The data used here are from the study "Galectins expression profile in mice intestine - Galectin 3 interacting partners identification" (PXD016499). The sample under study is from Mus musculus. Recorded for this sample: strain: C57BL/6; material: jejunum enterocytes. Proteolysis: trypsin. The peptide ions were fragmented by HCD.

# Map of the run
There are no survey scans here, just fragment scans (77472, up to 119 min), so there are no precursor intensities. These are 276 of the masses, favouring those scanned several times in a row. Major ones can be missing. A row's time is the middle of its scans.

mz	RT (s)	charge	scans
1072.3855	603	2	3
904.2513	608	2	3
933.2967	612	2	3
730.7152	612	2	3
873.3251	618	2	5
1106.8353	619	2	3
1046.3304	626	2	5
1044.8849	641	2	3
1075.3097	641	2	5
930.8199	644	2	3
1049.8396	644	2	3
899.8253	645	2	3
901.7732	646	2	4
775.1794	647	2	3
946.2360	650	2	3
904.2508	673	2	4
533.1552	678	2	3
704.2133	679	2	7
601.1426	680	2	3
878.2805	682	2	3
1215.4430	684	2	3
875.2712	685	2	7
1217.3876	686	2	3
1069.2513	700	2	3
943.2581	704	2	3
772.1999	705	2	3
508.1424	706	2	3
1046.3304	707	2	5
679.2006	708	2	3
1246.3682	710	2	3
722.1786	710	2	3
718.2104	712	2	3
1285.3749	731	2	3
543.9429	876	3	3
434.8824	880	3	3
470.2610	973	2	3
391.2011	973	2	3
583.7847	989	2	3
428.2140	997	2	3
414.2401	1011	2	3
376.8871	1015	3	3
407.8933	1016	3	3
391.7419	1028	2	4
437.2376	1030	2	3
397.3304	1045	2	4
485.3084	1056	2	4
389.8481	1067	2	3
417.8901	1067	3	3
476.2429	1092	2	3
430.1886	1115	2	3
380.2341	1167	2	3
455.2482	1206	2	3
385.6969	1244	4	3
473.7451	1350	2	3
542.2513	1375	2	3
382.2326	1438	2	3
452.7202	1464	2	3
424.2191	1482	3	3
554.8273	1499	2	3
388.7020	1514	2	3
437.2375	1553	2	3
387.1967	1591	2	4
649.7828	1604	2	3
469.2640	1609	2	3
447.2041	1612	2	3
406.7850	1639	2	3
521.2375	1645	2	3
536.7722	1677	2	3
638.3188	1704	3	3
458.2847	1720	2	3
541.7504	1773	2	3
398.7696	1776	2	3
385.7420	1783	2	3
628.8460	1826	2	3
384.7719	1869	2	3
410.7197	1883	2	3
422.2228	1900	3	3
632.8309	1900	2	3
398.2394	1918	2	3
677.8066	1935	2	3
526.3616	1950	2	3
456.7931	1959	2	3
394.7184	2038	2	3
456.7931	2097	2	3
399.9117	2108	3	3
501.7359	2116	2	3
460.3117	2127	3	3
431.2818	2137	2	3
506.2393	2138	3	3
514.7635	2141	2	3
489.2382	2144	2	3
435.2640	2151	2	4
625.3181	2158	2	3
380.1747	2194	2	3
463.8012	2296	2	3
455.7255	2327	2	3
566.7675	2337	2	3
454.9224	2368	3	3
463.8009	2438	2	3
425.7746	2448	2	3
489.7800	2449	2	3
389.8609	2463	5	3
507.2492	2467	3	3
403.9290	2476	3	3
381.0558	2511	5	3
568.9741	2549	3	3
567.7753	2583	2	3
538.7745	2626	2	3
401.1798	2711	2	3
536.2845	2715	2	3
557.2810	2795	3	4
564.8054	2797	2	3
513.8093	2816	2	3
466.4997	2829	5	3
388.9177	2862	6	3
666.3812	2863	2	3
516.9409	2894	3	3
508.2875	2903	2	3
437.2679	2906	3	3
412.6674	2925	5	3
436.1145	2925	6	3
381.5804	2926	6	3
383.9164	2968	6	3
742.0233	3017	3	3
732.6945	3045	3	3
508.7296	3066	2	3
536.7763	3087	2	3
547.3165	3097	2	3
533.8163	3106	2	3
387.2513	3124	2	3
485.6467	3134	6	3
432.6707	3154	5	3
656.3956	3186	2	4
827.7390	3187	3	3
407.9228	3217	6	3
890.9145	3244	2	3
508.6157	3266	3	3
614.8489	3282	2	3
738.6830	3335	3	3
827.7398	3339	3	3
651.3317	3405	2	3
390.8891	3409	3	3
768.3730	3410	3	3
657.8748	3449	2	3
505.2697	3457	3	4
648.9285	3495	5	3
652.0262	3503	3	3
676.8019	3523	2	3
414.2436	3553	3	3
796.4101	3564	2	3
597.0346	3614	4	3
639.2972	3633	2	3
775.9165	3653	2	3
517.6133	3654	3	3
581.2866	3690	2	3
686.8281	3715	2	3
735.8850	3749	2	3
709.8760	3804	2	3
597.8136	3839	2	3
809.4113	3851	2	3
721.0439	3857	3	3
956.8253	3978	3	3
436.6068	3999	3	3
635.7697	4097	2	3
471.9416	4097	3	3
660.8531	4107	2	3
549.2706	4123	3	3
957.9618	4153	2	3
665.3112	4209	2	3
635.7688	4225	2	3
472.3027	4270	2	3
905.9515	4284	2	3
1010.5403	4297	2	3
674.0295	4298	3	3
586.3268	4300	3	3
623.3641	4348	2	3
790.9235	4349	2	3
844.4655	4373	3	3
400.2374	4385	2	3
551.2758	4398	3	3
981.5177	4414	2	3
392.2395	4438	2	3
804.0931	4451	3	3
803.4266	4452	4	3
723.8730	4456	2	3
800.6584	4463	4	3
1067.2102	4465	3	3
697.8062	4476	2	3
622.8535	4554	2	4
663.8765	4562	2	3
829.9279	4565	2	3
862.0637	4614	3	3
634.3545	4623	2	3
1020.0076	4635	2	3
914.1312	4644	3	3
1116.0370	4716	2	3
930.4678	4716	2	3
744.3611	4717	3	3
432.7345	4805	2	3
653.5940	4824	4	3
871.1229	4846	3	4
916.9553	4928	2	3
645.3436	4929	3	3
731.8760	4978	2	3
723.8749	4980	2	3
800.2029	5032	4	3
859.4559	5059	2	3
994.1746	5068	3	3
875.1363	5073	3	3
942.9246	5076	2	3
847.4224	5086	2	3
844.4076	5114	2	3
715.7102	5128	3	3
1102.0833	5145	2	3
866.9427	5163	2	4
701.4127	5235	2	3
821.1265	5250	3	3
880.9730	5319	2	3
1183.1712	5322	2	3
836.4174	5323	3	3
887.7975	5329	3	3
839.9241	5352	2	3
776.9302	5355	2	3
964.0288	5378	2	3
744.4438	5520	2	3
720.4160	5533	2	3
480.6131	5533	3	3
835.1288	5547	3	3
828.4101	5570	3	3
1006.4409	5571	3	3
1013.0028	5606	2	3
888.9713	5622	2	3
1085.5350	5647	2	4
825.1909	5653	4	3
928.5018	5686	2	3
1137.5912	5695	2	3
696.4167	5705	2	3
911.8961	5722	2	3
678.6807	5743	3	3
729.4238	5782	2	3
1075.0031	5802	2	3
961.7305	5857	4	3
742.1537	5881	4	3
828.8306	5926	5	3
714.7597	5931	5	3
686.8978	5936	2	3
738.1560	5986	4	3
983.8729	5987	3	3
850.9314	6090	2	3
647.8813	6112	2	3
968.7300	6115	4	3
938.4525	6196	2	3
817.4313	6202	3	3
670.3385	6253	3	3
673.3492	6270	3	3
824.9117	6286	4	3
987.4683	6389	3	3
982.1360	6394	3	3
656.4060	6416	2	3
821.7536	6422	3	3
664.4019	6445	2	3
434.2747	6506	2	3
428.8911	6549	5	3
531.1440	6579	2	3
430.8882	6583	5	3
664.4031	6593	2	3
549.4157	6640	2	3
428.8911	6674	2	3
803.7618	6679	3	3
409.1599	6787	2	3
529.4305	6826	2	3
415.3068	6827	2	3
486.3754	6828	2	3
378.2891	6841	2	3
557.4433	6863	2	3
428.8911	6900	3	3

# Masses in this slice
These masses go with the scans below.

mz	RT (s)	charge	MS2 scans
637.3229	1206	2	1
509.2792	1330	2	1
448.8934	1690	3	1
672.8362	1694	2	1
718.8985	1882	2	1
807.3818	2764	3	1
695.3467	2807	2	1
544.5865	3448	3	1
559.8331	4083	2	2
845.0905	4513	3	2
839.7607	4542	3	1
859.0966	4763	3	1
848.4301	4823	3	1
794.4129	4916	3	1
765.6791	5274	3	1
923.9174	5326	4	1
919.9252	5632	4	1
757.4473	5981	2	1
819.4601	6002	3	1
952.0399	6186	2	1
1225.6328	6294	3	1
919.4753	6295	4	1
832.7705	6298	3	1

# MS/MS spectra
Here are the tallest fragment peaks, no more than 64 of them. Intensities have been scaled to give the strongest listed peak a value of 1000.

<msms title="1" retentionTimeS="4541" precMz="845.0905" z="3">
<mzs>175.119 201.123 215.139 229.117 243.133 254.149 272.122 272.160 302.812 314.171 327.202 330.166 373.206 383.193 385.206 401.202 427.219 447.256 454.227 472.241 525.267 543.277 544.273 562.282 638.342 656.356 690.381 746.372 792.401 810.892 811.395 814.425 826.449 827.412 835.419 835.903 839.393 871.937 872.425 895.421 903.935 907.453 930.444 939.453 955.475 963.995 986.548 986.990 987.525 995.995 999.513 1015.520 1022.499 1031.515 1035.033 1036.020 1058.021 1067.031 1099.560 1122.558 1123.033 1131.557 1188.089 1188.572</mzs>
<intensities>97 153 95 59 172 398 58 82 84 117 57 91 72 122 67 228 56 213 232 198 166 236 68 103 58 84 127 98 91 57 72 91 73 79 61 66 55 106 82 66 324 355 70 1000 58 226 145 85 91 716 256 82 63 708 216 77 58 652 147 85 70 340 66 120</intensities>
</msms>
Peaks accounted for:
ion	m/z
int. SL	201.123
int. LE-CO	215.139
int. LE	243.133
b3-H2O+	254.149
int. EAA	272.122
b3+	272.160
int. LEA	314.171
int. AAIA	327.202
int. SLE	330.166
a4+	373.206
b4-H2O+	383.193
int. LEAA	385.206
b4+	401.202
y4+	447.256
b5-H2O+	454.227
b5+	472.241
b6-H2O+	525.267
b6+	543.277
y5-H2O+	544.273
y5+	562.282
b7+	656.356
y6+	690.381
y22+++	792.401
y16-CH4SO++	871.937
y16-NH3++	895.421
y16++	903.935
y17-CH4SO++	907.453
y17-H2O++	930.444
y17++	939.453
y18-CH4SO++	963.995
y18-H2O++	986.990
y18++	995.995
y19-CH4SO++	999.513
y19-H2O++	1022.499
y19++	1031.515
y20-CH4SO++	1035.033
y20-H2O++	1058.021
y20++	1067.031
y21-CH4SO++	1099.560
y21-H2O++	1122.558
y21-NH3++	1123.033
y21++	1131.557
y22++	1188.089
Peptide call: ASLEAAIADAEQRGEM(+15.99)AIKDAQTK (near certain, 99%)

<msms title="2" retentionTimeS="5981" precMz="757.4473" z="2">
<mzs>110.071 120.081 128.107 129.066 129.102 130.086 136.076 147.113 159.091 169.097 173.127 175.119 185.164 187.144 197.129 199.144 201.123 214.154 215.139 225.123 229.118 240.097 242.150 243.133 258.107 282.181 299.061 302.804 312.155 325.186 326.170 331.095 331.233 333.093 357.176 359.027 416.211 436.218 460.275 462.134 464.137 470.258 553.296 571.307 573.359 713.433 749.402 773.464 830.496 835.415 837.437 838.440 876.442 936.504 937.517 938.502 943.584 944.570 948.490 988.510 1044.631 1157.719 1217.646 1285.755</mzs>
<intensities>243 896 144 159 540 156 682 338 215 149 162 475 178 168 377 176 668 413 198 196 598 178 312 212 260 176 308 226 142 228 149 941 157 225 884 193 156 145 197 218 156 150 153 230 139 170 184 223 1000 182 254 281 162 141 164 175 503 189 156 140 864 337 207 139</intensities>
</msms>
Peaks accounted for:
ion	m/z
y1-H2O+	129.102
y1-NH3+	130.086
y1+	147.113
a2+	201.123
b2+	229.118
y3+	331.233
b3+	357.176
y4+	460.275
b4+	470.258
b5-H2O+	553.296
b5+	571.307
y5+	573.359
y7+	773.464
y8+	830.496
y9+	943.584
y10+	1044.631
y11+	1157.719
y12+	1285.755
Peptide call: VEQLTLGSLLEALK (near certain, 99%)

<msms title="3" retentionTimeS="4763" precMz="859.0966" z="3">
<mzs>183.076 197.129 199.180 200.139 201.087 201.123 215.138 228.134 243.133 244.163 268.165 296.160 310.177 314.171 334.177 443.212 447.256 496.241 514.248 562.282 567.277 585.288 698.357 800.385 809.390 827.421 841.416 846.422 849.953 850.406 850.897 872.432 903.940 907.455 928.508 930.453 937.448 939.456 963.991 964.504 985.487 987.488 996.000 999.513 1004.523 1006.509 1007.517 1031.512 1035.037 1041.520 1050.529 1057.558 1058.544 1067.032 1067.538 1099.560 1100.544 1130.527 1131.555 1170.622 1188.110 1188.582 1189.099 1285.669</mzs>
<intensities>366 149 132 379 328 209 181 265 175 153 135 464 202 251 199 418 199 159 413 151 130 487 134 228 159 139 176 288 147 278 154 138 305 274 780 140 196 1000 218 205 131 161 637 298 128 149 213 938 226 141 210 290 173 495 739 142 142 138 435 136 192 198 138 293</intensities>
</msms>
Peaks accounted for:
ion	m/z
b2-H2O+	183.076
b2+	201.087
int. SL	201.123
int. LE-CO	215.138
int. LE	243.133
b3-H2O+	296.160
b3+	314.171
b4+	443.212
y4+	447.256
b5-H2O+	496.241
b5+	514.248
y5+	562.282
b6-H2O+	567.277
b6+	585.288
y15++	846.422
y16++	903.940
y17-CH4SO++	907.455
y17-H2O++	930.453
y17++	939.456
y18-NH3++	987.488
y18++	996.000
y19-CH4SO++	999.513
y19++	1031.512
y20-CH4SO++	1035.037
y20++	1067.032
y20++ M+1	1067.538
y21-CH4SO++	1099.560
b21++	1100.544
y21++	1131.555
y22++	1188.110
Peptide call: (+42.01)-ASLEAAIADAEQRGEM(+15.99)AIKDAQTK (long shot, 35%)

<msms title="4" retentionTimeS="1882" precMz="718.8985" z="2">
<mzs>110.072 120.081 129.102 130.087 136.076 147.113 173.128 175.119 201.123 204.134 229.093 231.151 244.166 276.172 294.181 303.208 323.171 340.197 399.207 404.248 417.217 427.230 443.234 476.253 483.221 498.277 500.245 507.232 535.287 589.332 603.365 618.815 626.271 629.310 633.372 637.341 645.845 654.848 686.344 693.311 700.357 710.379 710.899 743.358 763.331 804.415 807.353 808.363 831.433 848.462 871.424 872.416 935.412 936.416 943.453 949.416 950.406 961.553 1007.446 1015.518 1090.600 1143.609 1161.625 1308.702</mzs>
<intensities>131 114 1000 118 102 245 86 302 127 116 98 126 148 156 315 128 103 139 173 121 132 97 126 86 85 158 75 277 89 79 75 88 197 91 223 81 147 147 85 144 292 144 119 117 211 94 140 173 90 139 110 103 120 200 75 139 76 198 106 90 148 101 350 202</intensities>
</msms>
Peaks accounted for:
ion	m/z
imm. F	120.081
y1-H2O+	129.102
y1-NH3+	130.087
y1+	147.113
b2+	276.172
y2+	294.181
int. PNK	340.197
int. SPNK	427.230
b4+	476.253
b5+	589.332
y5+	633.372
b11-NH3++	637.341
b11++	645.845
y11++	654.848
b6-NH3+	700.357
precursor-NH3++	710.379
b7+	804.415
y7-NH3+	831.433
y7+	848.462
y8+	961.553
b9+	1015.518
y9+	1090.600
b10+	1143.609
y10+	1161.625
y11+	1308.702
Peptide call: KFAELQSPNKFK (near certain, 99%)
Probably co-isolated: LSNNAQNWGM(+15.99)QR, charge 2, m/z 717.83; its peaks: y1+ 175.119, b2+ 201.123, b5+ 500.245, y4+ 507.232, y5+ 693.311, y6+ 807.353, y7+ 935.412

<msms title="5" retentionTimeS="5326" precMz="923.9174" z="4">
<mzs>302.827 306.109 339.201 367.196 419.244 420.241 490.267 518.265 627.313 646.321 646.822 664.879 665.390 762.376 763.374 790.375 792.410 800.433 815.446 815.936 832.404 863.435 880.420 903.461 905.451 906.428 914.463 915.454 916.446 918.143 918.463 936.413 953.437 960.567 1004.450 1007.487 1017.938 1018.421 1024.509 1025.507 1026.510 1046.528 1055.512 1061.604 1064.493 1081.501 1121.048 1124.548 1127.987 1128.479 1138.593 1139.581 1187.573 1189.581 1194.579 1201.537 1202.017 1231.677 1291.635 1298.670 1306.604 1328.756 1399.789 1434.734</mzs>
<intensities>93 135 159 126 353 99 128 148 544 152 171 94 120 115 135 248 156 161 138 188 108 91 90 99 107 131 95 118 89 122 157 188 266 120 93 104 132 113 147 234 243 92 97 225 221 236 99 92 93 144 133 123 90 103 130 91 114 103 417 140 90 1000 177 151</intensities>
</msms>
Peaks accounted for:
ion	m/z
int. PLQ	339.201
y3+	367.196
y5+	627.313
y10++	646.321
y10++ M+1	646.822
y6+	790.375
b17++	936.413
y7+	953.437
b18++	1017.938
y8-NH3+	1064.493
y8+	1081.501
b20++	1127.987
b20++ M+1	1128.479
y9+	1194.579
b21++	1201.537
y10+	1291.635
b23++	1306.604
Peptide call: DEDKDKVGNIEYFGM(+15.99)GGYYGFPLQYYPYYGK (very likely, 90%)

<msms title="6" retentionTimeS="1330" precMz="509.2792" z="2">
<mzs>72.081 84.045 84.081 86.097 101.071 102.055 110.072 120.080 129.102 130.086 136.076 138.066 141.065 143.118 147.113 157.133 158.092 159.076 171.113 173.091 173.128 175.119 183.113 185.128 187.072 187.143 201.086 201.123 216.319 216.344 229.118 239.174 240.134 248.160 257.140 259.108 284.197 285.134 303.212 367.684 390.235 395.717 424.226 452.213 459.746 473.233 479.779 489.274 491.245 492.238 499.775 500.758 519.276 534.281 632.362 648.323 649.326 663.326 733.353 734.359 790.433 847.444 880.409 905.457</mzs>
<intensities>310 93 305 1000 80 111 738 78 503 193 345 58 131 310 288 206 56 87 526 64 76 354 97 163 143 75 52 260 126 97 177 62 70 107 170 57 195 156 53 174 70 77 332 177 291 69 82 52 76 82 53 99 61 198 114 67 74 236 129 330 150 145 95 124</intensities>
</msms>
Peaks accounted for:
ion	m/z
imm. V	72.081
imm. E-H2O	84.045
imm. K-NH3	84.081
imm. L/I	86.097
imm. E	102.055
y1-H2O+	129.102
y1-NH3+	130.086
a2+	143.118
y1+	147.113
int. AL-CO	157.133
b2+	171.113
int. AE-CO	173.091
int. AL	185.128
int. AE	201.086
b3+	284.197
y2+	303.212
y6++	367.684
y7++	424.226
y8++	459.746
y4+	534.281
y5+	663.326
y6+	734.359
y7+	847.444
Peptide call: VALAEAC(+57.02)RK (near certain, 99%)

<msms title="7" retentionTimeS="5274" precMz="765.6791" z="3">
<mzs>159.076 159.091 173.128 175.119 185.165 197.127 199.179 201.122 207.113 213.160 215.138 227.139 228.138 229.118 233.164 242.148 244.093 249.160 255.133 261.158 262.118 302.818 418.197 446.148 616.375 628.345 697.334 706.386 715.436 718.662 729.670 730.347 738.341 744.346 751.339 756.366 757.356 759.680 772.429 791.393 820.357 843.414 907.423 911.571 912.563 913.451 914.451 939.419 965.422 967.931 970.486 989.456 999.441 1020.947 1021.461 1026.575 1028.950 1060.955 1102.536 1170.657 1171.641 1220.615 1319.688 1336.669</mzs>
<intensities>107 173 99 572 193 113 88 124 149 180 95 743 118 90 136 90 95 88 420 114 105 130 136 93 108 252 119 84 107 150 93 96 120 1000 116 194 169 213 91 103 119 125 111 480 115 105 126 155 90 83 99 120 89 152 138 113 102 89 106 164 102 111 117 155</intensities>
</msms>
Peaks accounted for: no ion series assigned
Peptide call: unknown

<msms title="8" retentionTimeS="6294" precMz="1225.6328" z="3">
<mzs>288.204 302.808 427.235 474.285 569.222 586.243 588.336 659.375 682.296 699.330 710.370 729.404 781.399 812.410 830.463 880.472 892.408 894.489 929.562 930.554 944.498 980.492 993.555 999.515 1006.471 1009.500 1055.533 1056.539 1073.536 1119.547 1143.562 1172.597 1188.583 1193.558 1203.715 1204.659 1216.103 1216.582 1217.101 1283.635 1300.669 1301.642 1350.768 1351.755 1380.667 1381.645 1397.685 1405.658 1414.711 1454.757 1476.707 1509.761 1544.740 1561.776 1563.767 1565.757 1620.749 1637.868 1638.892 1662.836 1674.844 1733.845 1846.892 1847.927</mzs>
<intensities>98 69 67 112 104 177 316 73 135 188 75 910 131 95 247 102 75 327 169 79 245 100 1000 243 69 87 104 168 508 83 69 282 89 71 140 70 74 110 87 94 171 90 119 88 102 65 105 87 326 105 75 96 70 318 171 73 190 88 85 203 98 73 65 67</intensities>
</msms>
Peaks accounted for:
ion	m/z
y2+	288.204
b4-H2O+	427.235
y3+	474.285
y12-NH3++	699.330
b7+	710.370
y6+	729.404
b8+	781.399
y7+	830.463
b9+	894.489
b10-CH4SO+	929.562
y8+	944.498
b10+	993.555
y9-H2O+	1055.533
b20++	1056.539
y9+	1073.536
y10+	1172.597
b12+	1203.715
y11-NH3+	1283.635
y11+	1300.669
b13+	1350.768
y12-NH3+	1397.685
y12+	1414.711
y13-NH3+	1544.740
y13+	1561.776
y14+	1674.844
Peptide call: LALM(+15.99)HGAALVPIFSFGENNLFNQVENTPGTWLR picked at isotope +2 (very likely, 85%); else LALMH(+15.99)GAALVPIFSFGENNLFNQVENTPGTWLR picked at isotope +2 (long shot, 10%)

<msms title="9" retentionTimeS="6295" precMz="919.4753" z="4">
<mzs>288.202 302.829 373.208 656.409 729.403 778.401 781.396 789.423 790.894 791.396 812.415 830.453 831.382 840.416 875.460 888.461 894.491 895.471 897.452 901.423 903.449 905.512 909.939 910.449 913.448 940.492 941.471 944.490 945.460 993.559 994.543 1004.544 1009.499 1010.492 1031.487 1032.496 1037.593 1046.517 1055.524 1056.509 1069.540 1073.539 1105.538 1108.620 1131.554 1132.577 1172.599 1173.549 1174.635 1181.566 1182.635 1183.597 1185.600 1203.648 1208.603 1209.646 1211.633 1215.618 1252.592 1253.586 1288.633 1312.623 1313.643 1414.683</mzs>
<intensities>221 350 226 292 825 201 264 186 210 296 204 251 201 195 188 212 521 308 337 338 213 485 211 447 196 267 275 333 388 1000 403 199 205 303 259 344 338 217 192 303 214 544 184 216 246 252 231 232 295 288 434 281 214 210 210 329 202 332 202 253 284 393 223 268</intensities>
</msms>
Peaks accounted for:
ion	m/z
y2+	288.202
y6+	729.403
b8+	781.396
y7+	830.453
b9+	894.491
y8+	944.490
b10+	993.559
y9-H2O+	1055.524
y9-NH3+	1056.509
y9+	1073.539
y10+	1172.599
y12+	1414.683
Peptide call: LALM(+15.99)HGAALVPIFSFGENNLFNQVENTPGTWLR picked at isotope +2 (likely, 70%); else LALMH(+15.99)GAALVPIFSFGENNLFNQVENTPGTWLR picked at isotope +2 (long shot, 15%)

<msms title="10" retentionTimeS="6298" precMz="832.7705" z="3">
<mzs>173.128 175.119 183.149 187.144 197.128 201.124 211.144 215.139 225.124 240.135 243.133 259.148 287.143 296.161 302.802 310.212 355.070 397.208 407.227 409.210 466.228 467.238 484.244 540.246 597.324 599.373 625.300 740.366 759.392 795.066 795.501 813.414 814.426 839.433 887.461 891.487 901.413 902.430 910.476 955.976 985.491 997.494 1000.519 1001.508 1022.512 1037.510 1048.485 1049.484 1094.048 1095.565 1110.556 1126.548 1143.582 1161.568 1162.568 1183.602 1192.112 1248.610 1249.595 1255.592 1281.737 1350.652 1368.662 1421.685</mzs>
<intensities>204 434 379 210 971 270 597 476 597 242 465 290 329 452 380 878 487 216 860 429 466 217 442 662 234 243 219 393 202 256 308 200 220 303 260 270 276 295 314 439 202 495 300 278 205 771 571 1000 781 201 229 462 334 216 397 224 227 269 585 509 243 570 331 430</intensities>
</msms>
Peaks accounted for:
ion	m/z
a2+	183.149
b2+	211.144
b3+	310.212
y3+	409.210
y4+	540.246
y6+	740.366
y14++	813.414
y7+	839.433
y8+	910.476
y17++	955.976
y9+	997.494
y18++	1037.510
y19++	1094.048
y10+	1126.548
y20++	1143.582
y21-NH3++	1183.602
y21++	1192.112
y11+	1255.592
y12-H2O+	1350.652
y12+	1368.662
Peptide call: IPVLYGEVEKLEESAVTVMFDK (near certain, 99%)

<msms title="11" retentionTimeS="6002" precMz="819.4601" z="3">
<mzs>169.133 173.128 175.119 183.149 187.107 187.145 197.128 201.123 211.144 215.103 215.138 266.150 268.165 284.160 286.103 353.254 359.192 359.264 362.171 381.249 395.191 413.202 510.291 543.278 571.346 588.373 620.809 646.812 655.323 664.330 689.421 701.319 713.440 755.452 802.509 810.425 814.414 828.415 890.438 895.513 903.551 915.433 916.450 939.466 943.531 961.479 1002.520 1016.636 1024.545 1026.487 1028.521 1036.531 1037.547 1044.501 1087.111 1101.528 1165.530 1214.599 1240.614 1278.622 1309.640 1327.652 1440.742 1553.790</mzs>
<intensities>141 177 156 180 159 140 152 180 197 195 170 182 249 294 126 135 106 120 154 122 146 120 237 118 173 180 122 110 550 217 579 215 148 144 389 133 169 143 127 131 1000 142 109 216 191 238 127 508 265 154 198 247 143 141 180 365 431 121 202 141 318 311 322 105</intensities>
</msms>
Peaks accounted for:
ion	m/z
int. SL-CO	173.128
int. LT-CO	187.145
int. LT-H2O	197.128
int. SL	201.123
int. LT	215.138
b2-H2O+	266.150
b2+	284.160
y3+	359.264
b3-H2O+	395.191
b3+	413.202
y5-NH3+	571.346
y5+	588.373
b10++	620.809
b11-H2O++	655.323
b11++	664.330
y6+	689.421
y7+	802.509
b7+	895.513
y8+	903.551
y9+	1016.636
b8+	1024.545
y19++	1087.111
b10+	1240.614
b11-H2O+	1309.640
b11+	1327.652
b12+	1440.742
b13+	1553.790
Peptide call: (+42.01)-LQELNRVESESLLTLTTQLVK (toss-up, 40%)

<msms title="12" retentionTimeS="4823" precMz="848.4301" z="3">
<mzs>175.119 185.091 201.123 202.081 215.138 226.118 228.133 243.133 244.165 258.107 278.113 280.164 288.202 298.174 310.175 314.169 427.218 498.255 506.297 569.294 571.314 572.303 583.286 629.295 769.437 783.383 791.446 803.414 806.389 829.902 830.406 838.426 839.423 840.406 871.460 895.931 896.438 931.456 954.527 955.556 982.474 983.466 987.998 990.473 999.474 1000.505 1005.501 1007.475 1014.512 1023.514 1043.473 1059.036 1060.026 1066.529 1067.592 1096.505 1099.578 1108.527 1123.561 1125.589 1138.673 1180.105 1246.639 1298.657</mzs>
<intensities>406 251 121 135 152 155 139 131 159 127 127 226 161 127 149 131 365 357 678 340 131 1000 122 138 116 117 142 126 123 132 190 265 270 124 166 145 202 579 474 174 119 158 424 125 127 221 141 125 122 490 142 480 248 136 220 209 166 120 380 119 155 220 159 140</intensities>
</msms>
Peaks accounted for:
ion	m/z
b2+	185.091
int. ADA	258.107
b3-H2O+	280.164
b3+	298.174
int. LEA	314.169
b4+	427.218
b5+	498.255
b6+	569.294
y15-NH3++	829.902
y15-NH3++ M+1	830.406
y15++	838.426
y16++	895.931
y16++ M+1	896.438
y17++	931.456
y18++	987.998
y19-H2O++	1014.512
y19++	1023.514
y20++	1059.036
y21++	1123.561
y22++	1180.105
Peptide call: (+26.02)-ASLEAAIADAEQRGEMAIKDAQTK (long shot, 35%)

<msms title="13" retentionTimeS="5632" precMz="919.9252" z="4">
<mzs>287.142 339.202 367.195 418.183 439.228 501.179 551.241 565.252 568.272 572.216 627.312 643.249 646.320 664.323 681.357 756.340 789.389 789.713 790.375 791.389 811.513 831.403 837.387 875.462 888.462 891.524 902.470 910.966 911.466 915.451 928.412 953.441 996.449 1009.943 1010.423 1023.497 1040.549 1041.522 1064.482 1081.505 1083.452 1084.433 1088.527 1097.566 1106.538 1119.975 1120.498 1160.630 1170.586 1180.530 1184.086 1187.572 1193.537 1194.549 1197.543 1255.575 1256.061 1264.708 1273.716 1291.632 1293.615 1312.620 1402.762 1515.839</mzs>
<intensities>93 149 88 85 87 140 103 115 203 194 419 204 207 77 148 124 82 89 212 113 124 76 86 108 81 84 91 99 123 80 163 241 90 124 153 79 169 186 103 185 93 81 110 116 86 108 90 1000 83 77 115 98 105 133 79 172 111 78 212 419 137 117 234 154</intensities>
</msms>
Relative to scan 5, the neutral mass is about 15.97 Da lighter. The peaks in common include that scan's y3+, y5+, y6+, y7+, y8+, y10+ and y10++. Shifted by that mass, divided by the ion's charge: that scan's b17++ to 928.412, b18++ to 1009.943.
Peaks accounted for:
ion	m/z
int. PLQ	339.202
y3+	367.195
int. LQYY	568.272
y5+	627.312
y10++	646.320
y6+	790.375
b17++	928.412
y7+	953.441
b18++	1009.943
y8-NH3+	1064.482
y8+	1081.505
y28+++	1106.538
b20++	1119.975
y10+	1291.632
Peptide call: DEDKDKVGNIEYFGMGGYYGFPLQYYPYYGK (very likely, 90%)

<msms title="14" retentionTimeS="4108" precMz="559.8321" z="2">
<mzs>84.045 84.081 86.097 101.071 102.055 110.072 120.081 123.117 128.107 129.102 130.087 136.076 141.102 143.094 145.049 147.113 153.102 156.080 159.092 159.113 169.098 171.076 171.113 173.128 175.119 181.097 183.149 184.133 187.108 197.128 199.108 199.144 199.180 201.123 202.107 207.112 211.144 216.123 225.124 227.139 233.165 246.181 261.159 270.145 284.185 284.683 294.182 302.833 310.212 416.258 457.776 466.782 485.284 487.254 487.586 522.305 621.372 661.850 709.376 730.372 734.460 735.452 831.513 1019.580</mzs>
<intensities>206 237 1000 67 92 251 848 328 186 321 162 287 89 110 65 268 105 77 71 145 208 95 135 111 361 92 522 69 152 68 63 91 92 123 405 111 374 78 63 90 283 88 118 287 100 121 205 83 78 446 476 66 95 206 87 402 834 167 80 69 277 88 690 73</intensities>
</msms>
Peaks accounted for:
ion	m/z
imm. L/I	86.097
imm. F	120.081
a2+	159.113
b2-H2O+	169.098
int. TP-CO	171.113
y1+	175.119
int. TP-H2O	181.097
int. PI-CO	183.149
b2+	187.108
int. TP	199.108
int. PI	211.144
int. FI-CO	233.165
int. FI	261.159
b3-H2O+	270.145
int. PIV	310.212
y7++	416.258
y8-H2O++	457.776
y8++	466.782
y4+	522.305
y5+	621.372
y6+	734.460
y7+	831.513
y9+	1019.580
Peptide call: VSTPIVSFIR (near certain, 99%)

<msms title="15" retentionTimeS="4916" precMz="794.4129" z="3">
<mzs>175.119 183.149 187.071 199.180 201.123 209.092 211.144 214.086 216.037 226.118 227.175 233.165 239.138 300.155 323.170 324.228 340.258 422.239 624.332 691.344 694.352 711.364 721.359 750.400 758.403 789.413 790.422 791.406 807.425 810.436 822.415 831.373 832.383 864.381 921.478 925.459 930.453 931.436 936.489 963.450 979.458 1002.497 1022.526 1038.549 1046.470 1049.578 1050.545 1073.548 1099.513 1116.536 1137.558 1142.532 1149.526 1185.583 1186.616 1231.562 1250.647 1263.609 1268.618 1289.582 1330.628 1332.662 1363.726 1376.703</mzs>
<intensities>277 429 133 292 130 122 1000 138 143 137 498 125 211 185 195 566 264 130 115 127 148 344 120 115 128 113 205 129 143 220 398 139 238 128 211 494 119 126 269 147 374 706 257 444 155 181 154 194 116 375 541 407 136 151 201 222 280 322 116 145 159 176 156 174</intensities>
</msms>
Peaks accounted for:
ion	m/z
b2-NH3+	226.118
b3-NH3+	323.170
y5+	624.332
y6-NH3+	694.352
y6+	711.364
b8+	789.413
y7+	810.436
y8+	925.459
b9+	936.489
y9+	1038.549
b10+	1049.578
y10+	1185.583
y11+	1332.662
Peptide call: NKPPSPPAFIFM(+15.99)IDVSYSNIK (very likely, 90%)

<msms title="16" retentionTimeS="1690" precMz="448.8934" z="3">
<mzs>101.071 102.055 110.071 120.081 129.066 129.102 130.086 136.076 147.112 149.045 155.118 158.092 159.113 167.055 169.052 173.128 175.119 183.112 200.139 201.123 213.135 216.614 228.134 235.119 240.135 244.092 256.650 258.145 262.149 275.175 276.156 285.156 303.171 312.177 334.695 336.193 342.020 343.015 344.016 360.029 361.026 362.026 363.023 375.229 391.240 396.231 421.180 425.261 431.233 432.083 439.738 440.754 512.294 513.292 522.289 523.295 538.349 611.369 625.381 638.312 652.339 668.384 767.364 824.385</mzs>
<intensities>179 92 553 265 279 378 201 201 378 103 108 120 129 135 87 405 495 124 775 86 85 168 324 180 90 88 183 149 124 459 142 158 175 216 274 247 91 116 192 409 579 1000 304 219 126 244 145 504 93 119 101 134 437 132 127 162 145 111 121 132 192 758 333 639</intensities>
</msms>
Peaks accounted for:
ion	m/z
imm. E	102.055
imm. H	110.071
y1-NH3+	158.092
y1+	175.119
y3++	213.135
b2+	235.119
y2+	312.177
b4+	421.180
y3+	425.261
y4+	538.349
y5+	625.381
Peptide call: HPEGPDSSILHR (near certain, 99%)

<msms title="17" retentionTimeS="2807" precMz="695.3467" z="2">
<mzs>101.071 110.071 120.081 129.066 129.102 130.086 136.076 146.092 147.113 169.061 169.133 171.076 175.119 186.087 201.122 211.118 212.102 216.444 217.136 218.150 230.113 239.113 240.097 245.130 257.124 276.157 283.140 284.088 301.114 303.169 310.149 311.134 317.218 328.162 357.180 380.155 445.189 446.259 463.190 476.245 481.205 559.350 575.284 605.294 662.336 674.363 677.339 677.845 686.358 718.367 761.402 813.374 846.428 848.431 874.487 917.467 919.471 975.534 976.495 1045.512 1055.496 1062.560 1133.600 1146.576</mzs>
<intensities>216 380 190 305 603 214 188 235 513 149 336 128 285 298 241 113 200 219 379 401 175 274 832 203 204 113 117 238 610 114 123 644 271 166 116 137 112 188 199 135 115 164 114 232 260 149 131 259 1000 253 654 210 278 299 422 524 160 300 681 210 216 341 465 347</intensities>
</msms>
Peaks accounted for:
ion	m/z
imm. Q	101.071
y1-H2O+	129.102
y1-NH3+	130.086
y1+	147.113
b2-NH3+	169.061
b2+	186.087
y2+	276.157
b3-NH3+	284.088
b3+	301.114
y6+	662.336
y7+	761.402
y8+	848.431
y9+	919.471
y10+	976.495
Peptide call: GQDLGASVGDTIEK (near certain, 99%)
Probably co-isolated: QQASTLSDIEVAK, charge 2, m/z 695.36; its peaks: y2+ 218.150, b2+ 257.124, y3+ 317.218, b3+ 328.162, y4+ 446.259, y8+ 874.487, y9+ 975.534, y10+ 1062.560, y11+ 1133.600

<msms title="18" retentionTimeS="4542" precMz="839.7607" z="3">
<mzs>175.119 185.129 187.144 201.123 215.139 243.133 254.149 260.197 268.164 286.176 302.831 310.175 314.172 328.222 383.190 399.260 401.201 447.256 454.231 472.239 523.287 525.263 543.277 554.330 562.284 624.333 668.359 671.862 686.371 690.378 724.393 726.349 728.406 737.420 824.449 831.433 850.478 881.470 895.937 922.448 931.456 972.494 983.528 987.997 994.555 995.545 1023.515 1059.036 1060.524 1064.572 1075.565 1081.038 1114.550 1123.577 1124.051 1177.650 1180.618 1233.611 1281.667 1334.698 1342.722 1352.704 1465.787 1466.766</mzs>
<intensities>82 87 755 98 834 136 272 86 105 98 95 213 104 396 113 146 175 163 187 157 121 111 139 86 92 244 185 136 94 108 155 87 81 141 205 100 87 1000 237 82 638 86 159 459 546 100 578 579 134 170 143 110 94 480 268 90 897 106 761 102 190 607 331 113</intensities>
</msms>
Relative to scan 1, this peptide measures about 15.99 Da lighter. Recurring here: scan 1's b4+, b5+, b6+, y4+, y5+ and y6+. Moved by the same mass, divided by the ion's charge: that scan's y16++ to 895.937, y17++ to 931.456, y18++ to 987.997, y19++ to 1023.515, y20++ to 1059.036.
Peaks accounted for:
ion	m/z
b3-H2O+	254.149
int. LEA	314.172
b4-H2O+	383.190
b4+	401.201
y4+	447.256
b5-H2O+	454.231
b5+	472.239
b6-H2O+	525.263
b6+	543.277
y5+	562.284
y6+	690.378
y16++	895.937
y17-H2O++	922.448
y17++	931.456
y18++	987.997
y19++	1023.515
y20++	1059.036
y21-H2O++	1114.550
Peptide call: ASLEAAIADAEQRGEMAIKDAQTK (very likely, 90%)

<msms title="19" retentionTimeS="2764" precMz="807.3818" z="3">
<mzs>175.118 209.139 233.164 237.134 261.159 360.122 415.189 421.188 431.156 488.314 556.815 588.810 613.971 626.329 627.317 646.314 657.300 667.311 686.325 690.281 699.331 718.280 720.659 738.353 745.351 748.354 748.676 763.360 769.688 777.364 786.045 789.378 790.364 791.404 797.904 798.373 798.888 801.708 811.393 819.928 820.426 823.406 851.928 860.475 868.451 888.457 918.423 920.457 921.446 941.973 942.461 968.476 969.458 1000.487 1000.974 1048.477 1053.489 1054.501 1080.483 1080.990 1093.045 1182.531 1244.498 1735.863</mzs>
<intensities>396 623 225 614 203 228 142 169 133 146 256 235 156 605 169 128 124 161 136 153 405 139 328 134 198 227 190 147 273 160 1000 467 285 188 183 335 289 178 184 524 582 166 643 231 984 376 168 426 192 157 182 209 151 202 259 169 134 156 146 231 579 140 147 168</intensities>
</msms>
Peaks accounted for:
ion	m/z
y1+	175.118
a2+	233.164
b2+	261.159
b3+	421.188
y9++	588.810
y10++	646.314
y11-NH3++	686.325
a5+	690.281
b5+	718.280
y18+++	720.659
y12++	738.353
y19+++	769.688
precursor-CH4SO+++	786.045
precursor-NH3+++	801.708
y15-CH4SO++	819.928
y15-CH4SO++ M+1	820.426
y14++	823.406
y15++	851.928
y16-CH4SO++	888.457
y16++	920.457
y17-CH4SO++	968.476
y17++	1000.487
y18++	1080.483
y18++ M+1	1080.990
b11+	1244.498
Peptide call: IFC(+57.02)C(+57.02)HGGLSPDLQSM(+15.99)EQIRR (very likely, 90%)

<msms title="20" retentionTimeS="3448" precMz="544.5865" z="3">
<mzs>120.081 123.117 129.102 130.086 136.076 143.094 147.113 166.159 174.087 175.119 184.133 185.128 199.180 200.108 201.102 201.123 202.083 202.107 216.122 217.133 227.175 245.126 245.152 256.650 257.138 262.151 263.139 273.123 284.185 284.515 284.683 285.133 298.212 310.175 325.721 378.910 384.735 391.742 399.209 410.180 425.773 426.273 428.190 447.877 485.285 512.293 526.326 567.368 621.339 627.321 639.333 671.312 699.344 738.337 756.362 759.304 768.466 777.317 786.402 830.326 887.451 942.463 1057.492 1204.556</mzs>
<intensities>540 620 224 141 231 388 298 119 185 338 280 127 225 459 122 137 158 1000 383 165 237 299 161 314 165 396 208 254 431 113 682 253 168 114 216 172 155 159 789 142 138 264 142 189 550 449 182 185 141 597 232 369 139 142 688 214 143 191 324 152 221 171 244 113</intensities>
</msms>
Peaks accounted for:
ion	m/z
imm. F	120.081
y1+	175.119
y3++	200.108
y2-NH3+	245.126
y4++	256.650
y2+	262.151
a2+	263.139
b2-H2O+	273.123
y3+	399.209
b3-H2O+	410.180
b3+	428.190
y11+++	447.877
y4+	512.293
y5+	627.321
y11++	671.312
y6+	756.362
b6-H2O+	759.304
b6+	777.317
y8+	942.463
y9+	1057.492
y10+	1204.556
Peptide call: (+42.01)-TFHFDSVEDIHSR (very likely, 85%)

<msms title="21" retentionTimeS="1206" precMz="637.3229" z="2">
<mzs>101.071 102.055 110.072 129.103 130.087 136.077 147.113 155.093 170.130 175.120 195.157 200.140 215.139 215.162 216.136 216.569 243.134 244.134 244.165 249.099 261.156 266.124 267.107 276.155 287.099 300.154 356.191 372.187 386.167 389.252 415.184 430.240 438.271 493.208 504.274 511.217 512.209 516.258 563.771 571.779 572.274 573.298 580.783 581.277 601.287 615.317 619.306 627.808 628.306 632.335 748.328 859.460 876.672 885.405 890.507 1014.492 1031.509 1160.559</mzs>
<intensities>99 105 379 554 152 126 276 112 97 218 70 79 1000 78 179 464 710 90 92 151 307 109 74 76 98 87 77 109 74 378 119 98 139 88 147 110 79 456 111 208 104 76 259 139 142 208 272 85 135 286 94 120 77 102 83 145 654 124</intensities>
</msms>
Peaks accounted for:
ion	m/z
imm. Q	101.071
imm. E	102.055
y1-H2O+	129.103
y1-NH3+	130.087
y1+	147.113
a2+	215.139
b2+	243.134
y2+	261.156
int. GDN	287.099
b3+	300.154
int. NIQ	356.191
int. QDK	372.187
y3+	389.252
b4+	415.184
y7++	430.240
y4+	504.274
b5-H2O+	511.217
b5-NH3+	512.209
y9++	516.258
y10-H2O++	571.779
y10-NH3++	572.274
y10++	580.783
y5-NH3+	615.317
precursor-H2O++	628.306
y5+	632.335
y7+	859.460
b8+	885.405
y9-NH3+	1014.492
y9+	1031.509
y10+	1160.559
Peptide call: LEGDNIQDKNK (near certain, 99%)

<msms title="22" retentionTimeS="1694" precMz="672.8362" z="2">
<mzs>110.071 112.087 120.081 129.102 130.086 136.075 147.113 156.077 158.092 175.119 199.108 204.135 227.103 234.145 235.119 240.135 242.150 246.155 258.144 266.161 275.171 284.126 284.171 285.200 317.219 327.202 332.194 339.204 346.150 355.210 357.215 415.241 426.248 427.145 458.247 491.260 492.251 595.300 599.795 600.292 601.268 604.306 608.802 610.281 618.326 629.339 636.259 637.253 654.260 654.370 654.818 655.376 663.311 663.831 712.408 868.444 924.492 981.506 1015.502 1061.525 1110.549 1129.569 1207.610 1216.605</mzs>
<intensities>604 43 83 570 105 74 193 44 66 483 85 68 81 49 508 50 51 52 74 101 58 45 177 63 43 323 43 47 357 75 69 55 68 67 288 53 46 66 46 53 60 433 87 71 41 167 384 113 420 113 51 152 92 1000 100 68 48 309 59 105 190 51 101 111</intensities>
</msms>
Peaks accounted for:
ion	m/z
imm. H	110.071
imm. R-NH3	112.087
y1-NH3+	158.092
y1+	175.119
int. PE-CO	199.108
int. PE	227.103
b2+	235.119
int. PEG	284.126
b3-H2O+	346.150
y9++	491.260
y11-H2O++	595.300
y11++	604.306
precursor-H2O++	663.831
y6+	712.408
y8+	924.492
y9+	981.506
y10+	1110.549
y11+	1207.610
Peptide call: HPEGPDSSILHR (near certain, 99%)
Probably co-isolated: KSNFEEALAAHK, charge 2, m/z 672.85; its peaks: y1+ 147.113, y2+ 284.171, y3+ 355.210, y4+ 426.248, b10+ 1061.525, y10+ 1129.569

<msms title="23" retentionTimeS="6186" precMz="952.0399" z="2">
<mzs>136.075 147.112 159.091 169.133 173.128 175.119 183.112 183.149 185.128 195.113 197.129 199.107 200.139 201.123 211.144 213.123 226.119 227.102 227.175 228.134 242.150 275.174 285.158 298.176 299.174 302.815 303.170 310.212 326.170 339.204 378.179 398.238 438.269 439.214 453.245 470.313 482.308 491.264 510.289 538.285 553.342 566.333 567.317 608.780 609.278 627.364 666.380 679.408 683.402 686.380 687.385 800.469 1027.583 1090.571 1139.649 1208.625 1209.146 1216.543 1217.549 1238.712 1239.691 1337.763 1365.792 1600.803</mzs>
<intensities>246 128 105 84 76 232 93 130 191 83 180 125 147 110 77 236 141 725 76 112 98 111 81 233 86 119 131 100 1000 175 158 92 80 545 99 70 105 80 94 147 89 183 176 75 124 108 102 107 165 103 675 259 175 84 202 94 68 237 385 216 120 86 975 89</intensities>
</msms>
Peaks accounted for:
ion	m/z
y1+	147.112
a2+	185.128
b2-H2O+	195.113
y2-H2O+	200.139
y2-NH3+	201.123
b2+	213.123
int. VPL	310.212
int. PEV	326.170
int. PLQ	339.204
y3+	378.179
int. VPLQ	438.269
b4+	439.214
int. PLQN	453.245
y4+	491.264
a5+	510.289
b5+	538.285
int. PLQNIL	679.408
y12++	683.402
y6+	687.385
y7+	800.469
y9+	1027.583
y12+	1365.792
Peptide call: (+26.02)-VSPEVPLQNILPVIC(+57.02)AK (very likely, 90%)

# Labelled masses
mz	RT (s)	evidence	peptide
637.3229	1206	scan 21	LEGDNIQDKNK
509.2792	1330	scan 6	VALAEAC(+57.02)RK
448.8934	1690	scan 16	HPEGPDSSILHR
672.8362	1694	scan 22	HPEGPDSSILHR
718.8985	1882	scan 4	KFAELQSPNKFK
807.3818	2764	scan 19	IFC(+57.02)C(+57.02)HGGLSPDLQSM(+15.99)EQIRR
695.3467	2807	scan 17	GQDLGASVGDTIEK
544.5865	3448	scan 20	(+42.01)-TFHFDSVEDIHSR
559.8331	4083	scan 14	VSTPIVSFIR
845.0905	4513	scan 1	ASLEAAIADAEQRGEM(+15.99)AIKDAQTK
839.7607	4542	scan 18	ASLEAAIADAEQRGEMAIKDAQTK
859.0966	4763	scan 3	(+42.01)-ASLEAAIADAEQRGEM(+15.99)AIKDAQTK (only a guess)
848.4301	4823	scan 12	(+26.02)-ASLEAAIADAEQRGEMAIKDAQTK (only a guess)
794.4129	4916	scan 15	NKPPSPPAFIFM(+15.99)IDVSYSNIK
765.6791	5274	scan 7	no label
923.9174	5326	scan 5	DEDKDKVGNIEYFGM(+15.99)GGYYGFPLQYYPYYGK
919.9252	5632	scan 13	DEDKDKVGNIEYFGMGGYYGFPLQYYPYYGK
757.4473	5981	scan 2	VEQLTLGSLLEALK
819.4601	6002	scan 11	(+42.01)-LQELNRVESESLLTLTTQLVK (only a guess)
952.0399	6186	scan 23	(+26.02)-VSPEVPLQNILPVIC(+57.02)AK
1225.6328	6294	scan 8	LALM(+15.99)HGAALVPIFSFGENNLFNQVENTPGTWLR picked at isotope +2 (site uncertain)
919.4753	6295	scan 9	LALM(+15.99)HGAALVPIFSFGENNLFNQVENTPGTWLR picked at isotope +2 (site uncertain)
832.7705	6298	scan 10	IPVLYGEVEKLEESAVTVMFDK